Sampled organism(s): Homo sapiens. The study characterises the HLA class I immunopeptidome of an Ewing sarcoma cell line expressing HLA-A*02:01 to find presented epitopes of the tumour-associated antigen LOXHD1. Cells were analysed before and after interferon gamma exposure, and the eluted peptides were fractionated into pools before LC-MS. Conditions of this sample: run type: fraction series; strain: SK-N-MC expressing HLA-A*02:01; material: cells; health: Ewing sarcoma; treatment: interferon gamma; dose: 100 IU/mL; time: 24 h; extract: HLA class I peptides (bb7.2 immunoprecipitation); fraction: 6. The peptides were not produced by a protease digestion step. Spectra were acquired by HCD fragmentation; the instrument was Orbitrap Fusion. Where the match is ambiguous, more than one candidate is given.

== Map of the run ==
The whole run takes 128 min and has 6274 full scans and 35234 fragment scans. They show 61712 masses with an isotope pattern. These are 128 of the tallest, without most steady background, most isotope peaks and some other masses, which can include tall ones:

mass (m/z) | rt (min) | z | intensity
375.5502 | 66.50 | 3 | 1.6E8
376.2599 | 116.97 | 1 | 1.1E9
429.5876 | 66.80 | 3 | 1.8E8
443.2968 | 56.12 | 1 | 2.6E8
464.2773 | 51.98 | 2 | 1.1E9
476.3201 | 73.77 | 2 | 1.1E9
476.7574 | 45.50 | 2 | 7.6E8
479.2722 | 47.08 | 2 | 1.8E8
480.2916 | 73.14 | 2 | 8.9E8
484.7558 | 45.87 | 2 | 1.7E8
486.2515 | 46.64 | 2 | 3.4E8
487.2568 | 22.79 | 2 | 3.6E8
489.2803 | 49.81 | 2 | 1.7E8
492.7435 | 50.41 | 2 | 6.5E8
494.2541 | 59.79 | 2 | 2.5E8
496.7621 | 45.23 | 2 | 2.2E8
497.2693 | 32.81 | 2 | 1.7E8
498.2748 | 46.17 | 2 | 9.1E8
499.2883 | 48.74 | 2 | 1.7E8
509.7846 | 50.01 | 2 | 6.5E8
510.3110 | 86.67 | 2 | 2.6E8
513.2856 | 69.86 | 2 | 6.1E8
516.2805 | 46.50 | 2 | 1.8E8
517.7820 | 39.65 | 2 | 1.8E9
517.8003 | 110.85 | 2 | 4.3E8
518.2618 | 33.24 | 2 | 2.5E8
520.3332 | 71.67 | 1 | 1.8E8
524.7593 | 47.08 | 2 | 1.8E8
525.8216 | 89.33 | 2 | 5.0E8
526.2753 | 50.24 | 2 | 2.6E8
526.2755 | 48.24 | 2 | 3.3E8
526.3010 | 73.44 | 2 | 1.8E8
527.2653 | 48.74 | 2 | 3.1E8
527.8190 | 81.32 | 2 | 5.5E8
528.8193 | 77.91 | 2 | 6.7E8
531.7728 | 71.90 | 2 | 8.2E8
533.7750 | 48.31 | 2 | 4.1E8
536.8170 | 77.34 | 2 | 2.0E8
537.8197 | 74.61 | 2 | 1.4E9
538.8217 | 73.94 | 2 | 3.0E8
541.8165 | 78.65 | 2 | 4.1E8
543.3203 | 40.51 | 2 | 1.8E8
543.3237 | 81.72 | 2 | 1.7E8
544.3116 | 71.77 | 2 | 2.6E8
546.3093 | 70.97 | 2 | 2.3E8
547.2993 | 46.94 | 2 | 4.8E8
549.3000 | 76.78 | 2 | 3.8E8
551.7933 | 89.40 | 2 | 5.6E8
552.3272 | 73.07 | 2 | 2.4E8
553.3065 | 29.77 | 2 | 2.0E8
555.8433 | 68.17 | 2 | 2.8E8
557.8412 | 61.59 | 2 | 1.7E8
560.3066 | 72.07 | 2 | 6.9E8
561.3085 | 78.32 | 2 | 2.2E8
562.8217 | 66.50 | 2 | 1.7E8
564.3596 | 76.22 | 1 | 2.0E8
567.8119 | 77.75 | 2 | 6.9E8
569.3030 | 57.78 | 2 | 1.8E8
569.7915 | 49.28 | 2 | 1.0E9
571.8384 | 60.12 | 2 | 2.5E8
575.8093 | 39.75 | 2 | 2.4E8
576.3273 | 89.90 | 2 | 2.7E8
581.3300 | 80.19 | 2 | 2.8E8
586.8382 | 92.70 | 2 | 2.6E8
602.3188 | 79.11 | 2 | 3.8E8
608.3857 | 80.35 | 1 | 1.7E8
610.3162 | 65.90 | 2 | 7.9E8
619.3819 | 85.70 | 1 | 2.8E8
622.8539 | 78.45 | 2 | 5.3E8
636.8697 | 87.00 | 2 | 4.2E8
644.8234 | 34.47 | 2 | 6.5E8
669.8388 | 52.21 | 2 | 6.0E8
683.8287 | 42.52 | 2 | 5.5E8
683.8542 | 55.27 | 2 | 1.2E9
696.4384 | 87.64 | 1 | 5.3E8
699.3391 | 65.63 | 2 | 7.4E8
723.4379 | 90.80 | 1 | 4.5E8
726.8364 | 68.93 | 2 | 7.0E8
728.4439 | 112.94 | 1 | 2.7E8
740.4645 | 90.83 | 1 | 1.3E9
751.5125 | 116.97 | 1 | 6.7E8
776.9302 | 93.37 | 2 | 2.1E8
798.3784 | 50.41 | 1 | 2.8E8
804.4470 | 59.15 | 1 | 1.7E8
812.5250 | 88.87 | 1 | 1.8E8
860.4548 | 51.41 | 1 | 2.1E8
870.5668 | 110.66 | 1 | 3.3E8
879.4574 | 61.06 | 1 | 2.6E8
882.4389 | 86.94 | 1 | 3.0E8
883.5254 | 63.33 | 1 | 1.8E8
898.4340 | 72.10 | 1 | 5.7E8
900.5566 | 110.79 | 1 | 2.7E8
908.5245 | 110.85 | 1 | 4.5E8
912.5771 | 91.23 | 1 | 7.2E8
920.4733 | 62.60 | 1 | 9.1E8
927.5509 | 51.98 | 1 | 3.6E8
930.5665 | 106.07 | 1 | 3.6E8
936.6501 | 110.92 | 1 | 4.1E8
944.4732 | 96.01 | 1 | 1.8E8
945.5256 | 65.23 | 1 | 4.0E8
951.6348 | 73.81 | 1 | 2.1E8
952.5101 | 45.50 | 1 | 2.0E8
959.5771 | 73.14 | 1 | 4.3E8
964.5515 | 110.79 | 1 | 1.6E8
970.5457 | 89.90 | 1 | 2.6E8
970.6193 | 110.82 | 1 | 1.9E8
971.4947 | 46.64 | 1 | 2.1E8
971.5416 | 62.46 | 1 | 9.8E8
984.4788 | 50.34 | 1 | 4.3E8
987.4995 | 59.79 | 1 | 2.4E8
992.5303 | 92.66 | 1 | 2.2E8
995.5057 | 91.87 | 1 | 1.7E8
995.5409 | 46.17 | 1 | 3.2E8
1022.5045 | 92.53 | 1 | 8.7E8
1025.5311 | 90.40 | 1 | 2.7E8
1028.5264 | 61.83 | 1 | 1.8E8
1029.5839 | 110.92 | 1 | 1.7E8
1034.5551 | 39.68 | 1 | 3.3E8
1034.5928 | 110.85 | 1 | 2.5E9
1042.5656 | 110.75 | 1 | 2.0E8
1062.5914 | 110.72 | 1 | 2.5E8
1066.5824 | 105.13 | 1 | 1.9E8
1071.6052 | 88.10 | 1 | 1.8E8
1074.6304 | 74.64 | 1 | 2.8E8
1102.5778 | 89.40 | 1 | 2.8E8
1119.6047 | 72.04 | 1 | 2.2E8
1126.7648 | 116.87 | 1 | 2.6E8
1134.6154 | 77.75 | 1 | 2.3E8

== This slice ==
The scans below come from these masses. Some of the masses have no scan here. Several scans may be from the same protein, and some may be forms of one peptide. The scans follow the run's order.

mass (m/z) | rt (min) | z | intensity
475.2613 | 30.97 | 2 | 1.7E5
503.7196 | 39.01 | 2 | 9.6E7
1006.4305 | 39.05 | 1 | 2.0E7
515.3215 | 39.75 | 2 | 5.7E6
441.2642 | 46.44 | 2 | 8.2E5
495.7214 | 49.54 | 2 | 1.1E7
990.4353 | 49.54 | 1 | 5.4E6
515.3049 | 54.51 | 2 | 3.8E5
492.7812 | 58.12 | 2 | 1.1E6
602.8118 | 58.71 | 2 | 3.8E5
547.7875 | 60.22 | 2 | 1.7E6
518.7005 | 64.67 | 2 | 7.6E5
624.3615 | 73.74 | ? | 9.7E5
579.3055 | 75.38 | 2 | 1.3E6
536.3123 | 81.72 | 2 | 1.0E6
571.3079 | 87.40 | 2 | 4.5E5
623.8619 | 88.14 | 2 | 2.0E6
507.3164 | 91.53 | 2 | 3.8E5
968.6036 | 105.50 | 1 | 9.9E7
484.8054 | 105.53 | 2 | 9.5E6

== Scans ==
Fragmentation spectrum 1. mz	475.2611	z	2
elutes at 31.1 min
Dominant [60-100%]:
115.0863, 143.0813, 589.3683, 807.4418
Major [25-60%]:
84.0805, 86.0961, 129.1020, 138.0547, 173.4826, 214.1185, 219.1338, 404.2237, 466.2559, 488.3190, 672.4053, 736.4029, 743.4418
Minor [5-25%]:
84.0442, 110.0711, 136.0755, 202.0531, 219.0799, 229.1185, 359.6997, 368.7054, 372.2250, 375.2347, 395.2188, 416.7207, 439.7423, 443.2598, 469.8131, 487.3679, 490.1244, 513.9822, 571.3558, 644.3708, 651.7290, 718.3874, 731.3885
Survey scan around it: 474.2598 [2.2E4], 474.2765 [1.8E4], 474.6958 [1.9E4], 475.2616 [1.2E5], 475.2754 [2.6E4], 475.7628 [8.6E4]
Assigned peaks: 219.1338 is y2 +TV, 375.2347 is y3 +R, 488.3190 is y4 +L, 589.3683 is y5 +T, 736.4029 is y6 +M[Oxidation], 368.7054 is y6^2+, 807.4418 is y7 +A, 404.2237 is y7^2+, 439.7423 is y8^2+ +A, 143.0813 is b2 +AA, 214.1185 is b3 +A, 731.3885 is b7, 416.7207 is b8^2+ +T, 571.3558 is y5-H2O, 672.4053 is y6-CH4SO, 718.3874 is y6-H2O, 359.6997 is y6-H2O^2+, 743.4418 is y7-CH4SO, 372.2250 is y7-CH4SO^2+, 395.2188 is y7-H2O^2+, 115.0863 is a2, 443.2598 is precursor-CH4SO^2+, 466.2559 is precursor-H2O^2+, 219.0799 is int. AM[Oxidation], 86.0961 is imm. L/I
Top hit: AAAM[Oxidation]TLRTV
Match probability: 99%

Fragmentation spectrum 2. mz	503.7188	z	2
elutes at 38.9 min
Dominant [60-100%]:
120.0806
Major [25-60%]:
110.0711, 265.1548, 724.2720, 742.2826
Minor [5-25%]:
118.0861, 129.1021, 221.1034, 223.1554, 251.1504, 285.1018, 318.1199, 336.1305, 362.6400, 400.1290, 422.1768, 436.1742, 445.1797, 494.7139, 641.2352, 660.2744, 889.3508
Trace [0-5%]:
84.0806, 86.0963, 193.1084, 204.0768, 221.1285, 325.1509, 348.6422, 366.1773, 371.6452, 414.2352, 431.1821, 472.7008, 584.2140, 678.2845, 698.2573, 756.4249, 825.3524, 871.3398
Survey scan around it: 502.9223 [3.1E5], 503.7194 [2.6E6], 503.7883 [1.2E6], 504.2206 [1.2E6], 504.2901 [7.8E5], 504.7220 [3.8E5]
Assigned peaks: 118.0861 is y1 +V, 265.1548 is y2 +F, 285.1018 is b2 +HM[Oxidation], 400.1290 is b3 +D, 584.2140 is b5 +PS, 641.2352 is b6 +G, 742.2826 is b7 +T, 371.6452 is b7^2+, 889.3508 is b8 +F, 445.1797 is b8^2+, 221.1034 is b2-CH4SO, 336.1305 is b3-CH4SO, 678.2845 is b7-CH4SO, 724.2720 is b7-H2O, 362.6400 is b7-H2O^2+, 825.3524 is b8-CH4SO, 871.3398 is b8-H2O, 436.1742 is b8-H2O^2+, 494.7139 is precursor-H2O^2+, 110.0711 is imm. H, 120.0806 is imm. F
Top hit: HM[Oxidation]DPSGTFV
Match probability: 99%

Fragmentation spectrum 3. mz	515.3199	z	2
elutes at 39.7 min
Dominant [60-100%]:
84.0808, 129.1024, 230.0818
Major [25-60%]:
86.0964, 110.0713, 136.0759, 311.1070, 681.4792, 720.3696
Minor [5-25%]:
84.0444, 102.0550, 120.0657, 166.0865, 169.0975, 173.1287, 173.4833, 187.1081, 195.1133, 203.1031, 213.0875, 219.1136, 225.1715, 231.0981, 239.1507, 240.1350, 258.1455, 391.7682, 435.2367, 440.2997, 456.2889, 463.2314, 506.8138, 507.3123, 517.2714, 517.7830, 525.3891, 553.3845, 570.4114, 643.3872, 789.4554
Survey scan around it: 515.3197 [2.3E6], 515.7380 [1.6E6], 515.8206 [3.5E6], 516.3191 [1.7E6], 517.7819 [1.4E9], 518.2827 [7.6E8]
Assigned peaks: 506.8138 is precursor-NH3^2+, 84.0444 is imm. E-H2O, 84.0808 is imm. K-NH3, 86.0964 is imm. L/I, 102.0550 is imm. E
Top hit: KIAELNTKL
Match probability: 50%
Other possibilities: KLSVVDQKL, probability 5%
More than one peptide fits the precursor and some of the fragments.

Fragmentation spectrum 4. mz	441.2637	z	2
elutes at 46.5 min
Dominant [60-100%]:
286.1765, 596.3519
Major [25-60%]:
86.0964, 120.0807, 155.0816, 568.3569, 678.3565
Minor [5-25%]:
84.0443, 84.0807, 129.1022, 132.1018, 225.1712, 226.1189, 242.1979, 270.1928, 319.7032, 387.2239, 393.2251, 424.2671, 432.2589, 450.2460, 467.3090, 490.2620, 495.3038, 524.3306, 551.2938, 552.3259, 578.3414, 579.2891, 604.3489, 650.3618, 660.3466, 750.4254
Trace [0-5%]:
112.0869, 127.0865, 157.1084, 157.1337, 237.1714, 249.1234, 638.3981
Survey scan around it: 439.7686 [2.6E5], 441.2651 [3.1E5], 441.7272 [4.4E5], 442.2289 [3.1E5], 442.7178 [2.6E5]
Assigned peaks: 132.1018 is y1 +L, 286.1765 is y3 +PG, 387.2239 is y4 +T, 270.1928 is b2 +RL, 424.2671 is b4 +PG, 495.3038 is b5 +A, 596.3519 is b6 +T, 750.4254 is b8 +PG, 578.3414 is b6-H2O, 242.1979 is a2, 467.3090 is a5, 568.3569 is a6, 432.2589 is precursor-H2O^2+, 127.0865 is int. PG-CO, 155.0816 is int. PG, 226.1189 is int. PGA, 86.0964 is imm. L/I, 112.0869 is imm. R-NH3
Top hit: RLPGATPGL
Match probability: 99%

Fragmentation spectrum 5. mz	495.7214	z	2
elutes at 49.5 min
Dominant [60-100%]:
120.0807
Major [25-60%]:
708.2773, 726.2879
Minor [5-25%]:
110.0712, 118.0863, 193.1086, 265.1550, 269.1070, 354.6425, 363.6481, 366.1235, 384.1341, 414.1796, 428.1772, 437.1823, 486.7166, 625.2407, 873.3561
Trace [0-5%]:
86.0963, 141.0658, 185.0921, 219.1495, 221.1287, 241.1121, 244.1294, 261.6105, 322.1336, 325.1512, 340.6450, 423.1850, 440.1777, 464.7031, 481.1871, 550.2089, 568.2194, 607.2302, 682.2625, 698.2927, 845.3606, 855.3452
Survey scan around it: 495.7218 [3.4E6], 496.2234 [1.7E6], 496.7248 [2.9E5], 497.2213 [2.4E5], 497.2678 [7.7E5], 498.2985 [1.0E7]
Compared with scan 2, this peptide measures about 15.99 Da lighter. The peaks in common include that scan's y1 and y2. Moved by the same mass: scan 2's b2 to 269.1070, b3 to 384.1341, b5 to 568.2194, b6 to 625.2407, b7 to 726.2879.
Assigned peaks: 118.0863 is y1 +V, 265.1550 is y2 +F, 269.1070 is b2 +HM, 384.1341 is b3 +D, 481.1871 is b4 +P, 568.2194 is b5 +S, 625.2407 is b6 +G, 726.2879 is b7 +T, 363.6481 is b7^2+, 873.3561 is b8 +F, 437.1823 is b8^2+, 366.1235 is b3-H2O, 550.2089 is b5-H2O, 607.2302 is b6-H2O, 708.2773 is b7-H2O, 354.6425 is b7-H2O^2+, 855.3452 is b8-H2O, 428.1772 is b8-H2O^2+, 241.1121 is a2, 698.2927 is a7, 845.3606 is a8, 486.7166 is precursor-H2O^2+, 185.0921 is int. PS, 110.0712 is imm. H, 120.0807 is imm. F
Top hit: HMDPSGTFV
Match probability: 99%

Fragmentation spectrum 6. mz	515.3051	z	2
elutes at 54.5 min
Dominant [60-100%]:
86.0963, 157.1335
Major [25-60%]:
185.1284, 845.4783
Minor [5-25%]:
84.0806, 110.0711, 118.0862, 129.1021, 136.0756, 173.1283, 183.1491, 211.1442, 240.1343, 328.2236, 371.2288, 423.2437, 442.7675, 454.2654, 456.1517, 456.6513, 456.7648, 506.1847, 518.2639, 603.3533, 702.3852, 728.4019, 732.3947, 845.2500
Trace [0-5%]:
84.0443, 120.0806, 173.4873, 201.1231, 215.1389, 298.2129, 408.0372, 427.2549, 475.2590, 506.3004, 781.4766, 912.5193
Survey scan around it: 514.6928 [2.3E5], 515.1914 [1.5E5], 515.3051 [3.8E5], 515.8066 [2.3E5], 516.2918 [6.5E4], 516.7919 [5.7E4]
Assigned peaks: 118.0862 is y1 +V, 328.2236 is y3 +PL, 475.2590 is y4 +M[Oxidation], 603.3533 is y5 +K, 732.3947 is y6 +E, 845.4783 is y7 +L, 423.2437 is y7^2+, 185.1284 is b2 +AI, 298.2129 is b3 +L, 427.2549 is b4 +E, 702.3852 is b6 +KM[Oxidation], 912.5193 is b8 +PL, 456.7648 is b8^2+, 781.4766 is y7-CH4SO, 157.1335 is a2, 506.3004 is precursor-H2O^2+, 183.1491 is int. PL-CO, 211.1442 is int. PL, 371.2288 is int. LEK, 518.2639 is int. LEKM[Oxidation], 84.0443 is imm. E-H2O, 84.0806 is imm. K-NH3, 86.0963 is imm. L/I
Top hit: AILEKM[Oxidation]PLV
Match probability: 99%

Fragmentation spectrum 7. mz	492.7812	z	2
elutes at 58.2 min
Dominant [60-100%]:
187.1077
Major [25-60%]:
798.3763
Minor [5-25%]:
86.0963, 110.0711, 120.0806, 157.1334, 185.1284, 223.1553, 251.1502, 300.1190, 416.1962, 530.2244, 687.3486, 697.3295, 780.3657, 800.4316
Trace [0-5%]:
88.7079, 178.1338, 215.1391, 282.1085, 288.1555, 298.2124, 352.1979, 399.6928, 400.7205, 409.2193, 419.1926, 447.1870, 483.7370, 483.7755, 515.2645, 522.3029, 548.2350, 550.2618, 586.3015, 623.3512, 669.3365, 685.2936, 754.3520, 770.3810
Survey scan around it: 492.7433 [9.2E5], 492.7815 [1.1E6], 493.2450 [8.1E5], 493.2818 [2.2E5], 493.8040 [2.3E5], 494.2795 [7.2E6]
Assigned peaks: 416.1962 is y3 +HM[Oxidation]I, 515.2645 is y4 +V, 586.3015 is y5 +A, 687.3486 is y6 +T, 800.4316 is y7 +L, 400.7205 is y7^2+, 185.1284 is b2 +AI, 298.2124 is b3 +L, 215.1391 is y2-CH4SO, 352.1979 is y3-CH4SO, 522.3029 is y5-CH4SO, 623.3512 is y6-CH4SO, 669.3365 is y6-H2O, 157.1334 is a2, 483.7755 is precursor-H2O^2+, 409.2193 is int. TAVH, 86.0963 is imm. L/I, 110.0711 is imm. H
Top hit: AILTAVHM[Oxidation]I
Match probability: 99%

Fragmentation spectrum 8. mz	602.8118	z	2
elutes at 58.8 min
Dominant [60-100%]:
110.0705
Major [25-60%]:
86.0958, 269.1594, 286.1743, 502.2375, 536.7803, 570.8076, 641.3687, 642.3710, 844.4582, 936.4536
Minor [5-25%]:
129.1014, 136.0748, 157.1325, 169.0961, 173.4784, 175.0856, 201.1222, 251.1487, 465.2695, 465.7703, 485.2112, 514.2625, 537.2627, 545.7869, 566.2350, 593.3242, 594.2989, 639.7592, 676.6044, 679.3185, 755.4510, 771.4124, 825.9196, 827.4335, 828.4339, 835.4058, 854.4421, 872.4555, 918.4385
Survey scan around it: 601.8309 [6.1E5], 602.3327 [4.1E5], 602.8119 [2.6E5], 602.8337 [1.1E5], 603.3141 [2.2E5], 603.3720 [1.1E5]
Assigned peaks: 269.1594 is y2 +HL, 566.2350 is b4, 679.3185 is b5 +I, 835.4058 is b7 +VG, 936.4536 is b8 +T, 537.2627 is b9^2+ +H, 251.1487 is y2-H2O, 502.2375 is b4-CH4SO, 771.4124 is b7-CH4SO, 872.4555 is b8-CH4SO, 918.4385 is b8-H2O, 570.8076 is precursor-CH4SO^2+, 594.2989 is precursor-NH3^2+, 86.0958 is imm. L/I, 110.0705 is imm. H
Top hit: RM[Oxidation]FDIVGTHL
Match probability: 99%

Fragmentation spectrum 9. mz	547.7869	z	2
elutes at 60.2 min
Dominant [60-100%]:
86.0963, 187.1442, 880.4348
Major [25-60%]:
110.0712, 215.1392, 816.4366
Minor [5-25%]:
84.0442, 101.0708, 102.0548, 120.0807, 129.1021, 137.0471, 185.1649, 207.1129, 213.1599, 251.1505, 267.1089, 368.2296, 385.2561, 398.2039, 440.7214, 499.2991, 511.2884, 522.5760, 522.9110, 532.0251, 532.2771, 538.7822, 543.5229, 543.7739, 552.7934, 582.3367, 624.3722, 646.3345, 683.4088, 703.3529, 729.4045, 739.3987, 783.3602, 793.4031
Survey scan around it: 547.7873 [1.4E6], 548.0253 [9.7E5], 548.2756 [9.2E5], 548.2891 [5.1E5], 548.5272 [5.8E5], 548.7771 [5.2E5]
Assigned peaks: 385.2561 is y3 +PRL, 499.2991 is y4 +N, 646.3345 is y5 +M[Oxidation], 793.4031 is y6 +F, 880.4348 is y7 +S, 440.7214 is y7^2+, 215.1392 is b2 +TL, 368.2296 is y3-NH3, 582.3367 is y5-CH4SO, 729.4045 is y6-CH4SO, 816.4366 is y7-CH4SO, 532.2771 is b5-CH4SO, 187.1442 is a2, 538.7822 is precursor-H2O^2+, 86.0963 is imm. L/I, 120.0807 is imm. F
Top hit: TLSFM[Oxidation]NPRL
Match probability: 99%

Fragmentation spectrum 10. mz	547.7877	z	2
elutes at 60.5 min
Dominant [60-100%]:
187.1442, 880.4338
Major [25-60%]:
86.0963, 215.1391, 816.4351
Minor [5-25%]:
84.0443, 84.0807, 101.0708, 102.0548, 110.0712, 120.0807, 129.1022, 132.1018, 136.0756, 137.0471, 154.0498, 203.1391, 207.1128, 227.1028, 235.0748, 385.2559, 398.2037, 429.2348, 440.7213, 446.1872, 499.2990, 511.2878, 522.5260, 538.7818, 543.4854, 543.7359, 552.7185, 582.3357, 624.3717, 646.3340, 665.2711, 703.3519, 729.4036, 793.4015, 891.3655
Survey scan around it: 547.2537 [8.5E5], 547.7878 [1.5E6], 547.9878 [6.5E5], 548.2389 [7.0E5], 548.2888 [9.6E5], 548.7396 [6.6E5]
The same precursor as scan 9 and at about the same time. Recurring here: scan 9's b2, y3, y4, y5, y6, y7 and y7^2+.
Assigned peaks: 132.1018 is y1 +L, 385.2559 is y3 +PR, 499.2990 is y4 +N, 646.3340 is y5 +M[Oxidation], 793.4015 is y6 +F, 880.4338 is y7 +S, 440.7213 is y7^2+, 215.1391 is b2 +TL, 582.3357 is y5-CH4SO, 729.4036 is y6-CH4SO, 816.4351 is y7-CH4SO, 187.1442 is a2, 538.7818 is precursor-H2O^2+, 86.0963 is imm. L/I, 120.0807 is imm. F
Top hit: TLSFM[Oxidation]NPRL
Match probability: 99%

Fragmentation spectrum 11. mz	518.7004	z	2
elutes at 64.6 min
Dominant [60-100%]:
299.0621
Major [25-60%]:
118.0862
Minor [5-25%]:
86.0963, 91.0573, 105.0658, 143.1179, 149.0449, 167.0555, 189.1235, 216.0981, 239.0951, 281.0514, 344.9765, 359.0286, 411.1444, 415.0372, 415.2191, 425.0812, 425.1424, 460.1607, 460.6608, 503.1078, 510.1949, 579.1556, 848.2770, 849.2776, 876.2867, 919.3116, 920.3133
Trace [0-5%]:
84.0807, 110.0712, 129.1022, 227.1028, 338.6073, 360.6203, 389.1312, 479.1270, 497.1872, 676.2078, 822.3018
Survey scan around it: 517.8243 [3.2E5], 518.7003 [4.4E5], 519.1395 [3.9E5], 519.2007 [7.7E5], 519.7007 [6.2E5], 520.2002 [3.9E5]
Assigned peaks: -
Top hit: no peptide assigned

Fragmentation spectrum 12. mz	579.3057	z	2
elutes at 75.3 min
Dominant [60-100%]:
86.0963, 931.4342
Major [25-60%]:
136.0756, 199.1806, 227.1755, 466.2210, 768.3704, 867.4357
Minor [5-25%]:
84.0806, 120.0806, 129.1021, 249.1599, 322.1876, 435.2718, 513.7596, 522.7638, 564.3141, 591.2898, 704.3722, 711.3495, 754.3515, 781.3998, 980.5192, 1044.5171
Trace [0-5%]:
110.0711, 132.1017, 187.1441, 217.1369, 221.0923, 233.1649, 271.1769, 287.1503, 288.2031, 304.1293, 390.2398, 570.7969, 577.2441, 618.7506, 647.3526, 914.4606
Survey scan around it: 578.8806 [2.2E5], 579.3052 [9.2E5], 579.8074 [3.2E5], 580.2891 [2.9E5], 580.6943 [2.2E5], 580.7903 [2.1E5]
Assigned peaks: 132.1017 is y1 +L, 288.2031 is y2 +R, 435.2718 is y3 +F, 564.3141 is y4 +E, 711.3495 is y5 +M[Oxidation], 768.3704 is y6 +G, 931.4342 is y7 +Y, 466.2210 is y7^2+, 1044.5171 is y8 +L, 522.7638 is y8^2+, 227.1755 is b2 +IL, 390.2398 is b3 +Y, 513.7596 is b8^2+, 271.1769 is y2-NH3, 647.3526 is y5-CH4SO, 704.3722 is y6-CH4SO, 867.4357 is y7-CH4SO, 980.5192 is y8-CH4SO, 199.1806 is a2, 570.7969 is precursor-NH3^2+, 221.0923 is int. YG, 86.0963 is imm. L/I, 120.0806 is imm. F, 136.0756 is imm. Y
Top hit: ILYGM[Oxidation]EFRL
Match probability: 99%

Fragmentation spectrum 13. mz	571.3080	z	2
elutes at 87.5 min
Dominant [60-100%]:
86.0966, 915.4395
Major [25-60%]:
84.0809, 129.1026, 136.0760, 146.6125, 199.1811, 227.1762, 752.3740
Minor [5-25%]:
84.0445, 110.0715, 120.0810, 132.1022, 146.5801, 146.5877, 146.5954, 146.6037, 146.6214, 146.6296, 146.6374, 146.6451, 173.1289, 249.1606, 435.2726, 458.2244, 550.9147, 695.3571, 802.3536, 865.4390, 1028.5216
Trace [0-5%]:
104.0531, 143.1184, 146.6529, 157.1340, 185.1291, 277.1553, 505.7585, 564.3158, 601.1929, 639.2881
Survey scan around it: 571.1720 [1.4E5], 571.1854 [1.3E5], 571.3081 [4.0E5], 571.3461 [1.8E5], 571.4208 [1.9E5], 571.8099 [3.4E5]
Compared with scan 12, this peptide measures about 16.00 Da lighter. Shared peaks include that scan's b2, y1, y3 and y4. Shifted by that mass, divided by the ion's charge: scan 12's b8^2+ to 505.7585, y5 to 695.3571, y6 to 752.3740, y7 to 915.4395, y7^2+ to 458.2244.
Assigned peaks: 132.1022 is y1 +L, 435.2726 is y3 +FR, 564.3158 is y4 +E, 695.3571 is y5 +M, 752.3740 is y6 +G, 915.4395 is y7 +Y, 458.2244 is y7^2+, 1028.5216 is y8 +L, 227.1762 is b2 +IL, 505.7585 is b8^2+, 199.1811 is a2, 249.1606 is int. LY-CO, 277.1553 is int. LY, 84.0445 is imm. E-H2O, 86.0966 is imm. L/I, 104.0531 is imm. M, 120.0810 is imm. F, 136.0760 is imm. Y
Top hit: ILYGMEFRL
Match probability: 99%

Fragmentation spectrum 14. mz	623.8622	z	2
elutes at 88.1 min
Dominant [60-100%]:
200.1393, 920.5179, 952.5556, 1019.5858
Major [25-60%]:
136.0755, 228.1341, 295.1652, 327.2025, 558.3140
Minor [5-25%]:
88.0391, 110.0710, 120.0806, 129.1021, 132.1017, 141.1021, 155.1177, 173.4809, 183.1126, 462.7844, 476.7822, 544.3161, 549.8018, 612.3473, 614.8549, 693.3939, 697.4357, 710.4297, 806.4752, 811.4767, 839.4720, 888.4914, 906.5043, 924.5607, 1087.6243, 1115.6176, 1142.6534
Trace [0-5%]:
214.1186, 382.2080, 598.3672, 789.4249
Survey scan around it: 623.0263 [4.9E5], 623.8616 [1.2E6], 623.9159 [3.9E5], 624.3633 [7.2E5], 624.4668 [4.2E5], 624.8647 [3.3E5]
Assigned peaks: 132.1017 is y1 +L, 295.1652 is y2 +Y, 693.3939 is y5 +REL, 806.4752 is y6 +L, 920.5179 is y7 +N, 1019.5858 is y8 +V, 228.1341 is b2 +NL, 327.2025 is b3 +V, 710.4297 is b6 +NLR, 839.4720 is b7 +E, 952.5556 is b8 +L, 476.7822 is b8^2+, 1115.6176 is b9 +Y, 558.3140 is b9^2+, 549.8018 is b9-NH3^2+, 200.1393 is a2, 811.4767 is a7, 924.5607 is a8, 1087.6243 is a9, 614.8549 is precursor-H2O^2+, 214.1186 is int. VN, 136.0755 is imm. Y
Top hit: NLVNLRELYL
Match probability: 99%

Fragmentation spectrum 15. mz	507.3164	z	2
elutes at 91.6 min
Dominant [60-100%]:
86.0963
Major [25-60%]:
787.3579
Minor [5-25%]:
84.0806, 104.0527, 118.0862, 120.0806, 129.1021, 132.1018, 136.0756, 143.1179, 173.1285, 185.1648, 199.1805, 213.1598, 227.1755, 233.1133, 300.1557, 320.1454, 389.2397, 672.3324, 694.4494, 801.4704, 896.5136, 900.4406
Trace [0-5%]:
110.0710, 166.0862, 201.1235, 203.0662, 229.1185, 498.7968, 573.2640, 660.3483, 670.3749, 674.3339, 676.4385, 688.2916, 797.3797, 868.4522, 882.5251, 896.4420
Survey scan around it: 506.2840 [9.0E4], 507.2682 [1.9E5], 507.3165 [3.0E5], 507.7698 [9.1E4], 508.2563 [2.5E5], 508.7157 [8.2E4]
Assigned peaks: 132.1018 is y1 +L, 389.2397 is y3 +KE, 801.4704 is y7, 213.1598 is b2 +LV, 882.5251 is b8, 185.1648 is a2, 498.7968 is precursor-NH3^2+, 199.1805 is int. LL-CO, 201.1235 is int. DL-CO, 227.1755 is int. LL, 229.1185 is int. DL, 300.1557 is int. ADL, 84.0806 is imm. K-NH3, 86.0963 is imm. L/I
Top hit: LVADLLKEL
Match probability: 85%

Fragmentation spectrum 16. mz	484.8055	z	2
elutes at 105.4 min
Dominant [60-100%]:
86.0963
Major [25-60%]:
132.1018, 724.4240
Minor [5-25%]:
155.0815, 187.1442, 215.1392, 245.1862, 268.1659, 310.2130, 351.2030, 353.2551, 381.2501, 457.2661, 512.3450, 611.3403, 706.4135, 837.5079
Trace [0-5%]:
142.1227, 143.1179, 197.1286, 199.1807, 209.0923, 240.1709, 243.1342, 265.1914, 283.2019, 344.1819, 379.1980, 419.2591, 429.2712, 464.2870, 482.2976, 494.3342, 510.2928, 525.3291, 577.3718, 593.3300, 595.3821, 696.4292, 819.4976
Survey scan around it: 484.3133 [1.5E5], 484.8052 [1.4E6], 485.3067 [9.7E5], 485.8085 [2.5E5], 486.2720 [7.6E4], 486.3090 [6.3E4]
Assigned peaks: 132.1018 is y1 +L, 245.1862 is y2 +L, 512.3450 is y5 +PGL, 215.1392 is b2 +IT, 457.2661 is b4 +IE, 611.3403 is b6 +PG, 724.4240 is b7 +L, 837.5079 is b8 +L, 197.1286 is b2-H2O, 310.2130 is b3-H2O, 593.3300 is b6-H2O, 706.4135 is b7-H2O, 819.4976 is b8-H2O, 187.1442 is a2, 429.2712 is a4, 696.4292 is a7, 155.0815 is int. PG, 243.1342 is int. IE, 268.1659 is int. PGL, 344.1819 is int. TIE, 381.2501 is int. PGLL, 86.0963 is imm. L/I
Top hit: ITIEPGLLL
Match probability: 99%

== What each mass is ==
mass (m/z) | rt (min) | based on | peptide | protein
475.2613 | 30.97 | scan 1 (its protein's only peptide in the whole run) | AAAM[Oxidation]TLRTV | UBE2K (rests on one peptide)
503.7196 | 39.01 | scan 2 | HM[Oxidation]DPSGTFV | PSMA5
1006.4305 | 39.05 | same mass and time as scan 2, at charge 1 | HM[Oxidation]DPSGTFV | PSMA5
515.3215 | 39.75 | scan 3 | KIAELNTKL (only a guess) | -
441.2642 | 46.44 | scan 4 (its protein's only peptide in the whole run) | RLPGATPGL | LDLR (rests on one peptide)
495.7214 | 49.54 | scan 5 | HMDPSGTFV | PSMA5
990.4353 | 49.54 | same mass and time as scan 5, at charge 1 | HMDPSGTFV | PSMA5
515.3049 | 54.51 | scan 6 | AILEKM[Oxidation]PLV | AP1G2
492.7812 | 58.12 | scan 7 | AILTAVHM[Oxidation]I | AP1G2
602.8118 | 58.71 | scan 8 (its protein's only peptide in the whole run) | RM[Oxidation]FDIVGTHL | DEDD (rests on one peptide)
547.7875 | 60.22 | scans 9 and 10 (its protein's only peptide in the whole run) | TLSFM[Oxidation]NPRL | AP3M2 (rests on one peptide)
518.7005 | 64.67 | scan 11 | no label | -
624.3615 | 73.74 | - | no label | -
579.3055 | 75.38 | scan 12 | ILYGM[Oxidation]EFRL | PLCG1
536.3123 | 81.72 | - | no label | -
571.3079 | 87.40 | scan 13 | ILYGMEFRL | PLCG1
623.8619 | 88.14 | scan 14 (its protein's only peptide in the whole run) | NLVNLRELYL | PPP1R7 (rests on one peptide)
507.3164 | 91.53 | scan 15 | LVADLLKEL | CLASP1
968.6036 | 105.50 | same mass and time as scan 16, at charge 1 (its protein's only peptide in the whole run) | ITIEPGLLL | TNS1 (rests on one peptide)
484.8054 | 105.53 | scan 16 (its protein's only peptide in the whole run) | ITIEPGLLL | TNS1 (rests on one peptide)

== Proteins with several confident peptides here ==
- Scans 6 and 7: 2 peptides of AP-1 complex subunit gamma-like 2 (AP1G2, O75843). These scans cover residues 158-166 and 580-588 of its 785 residues.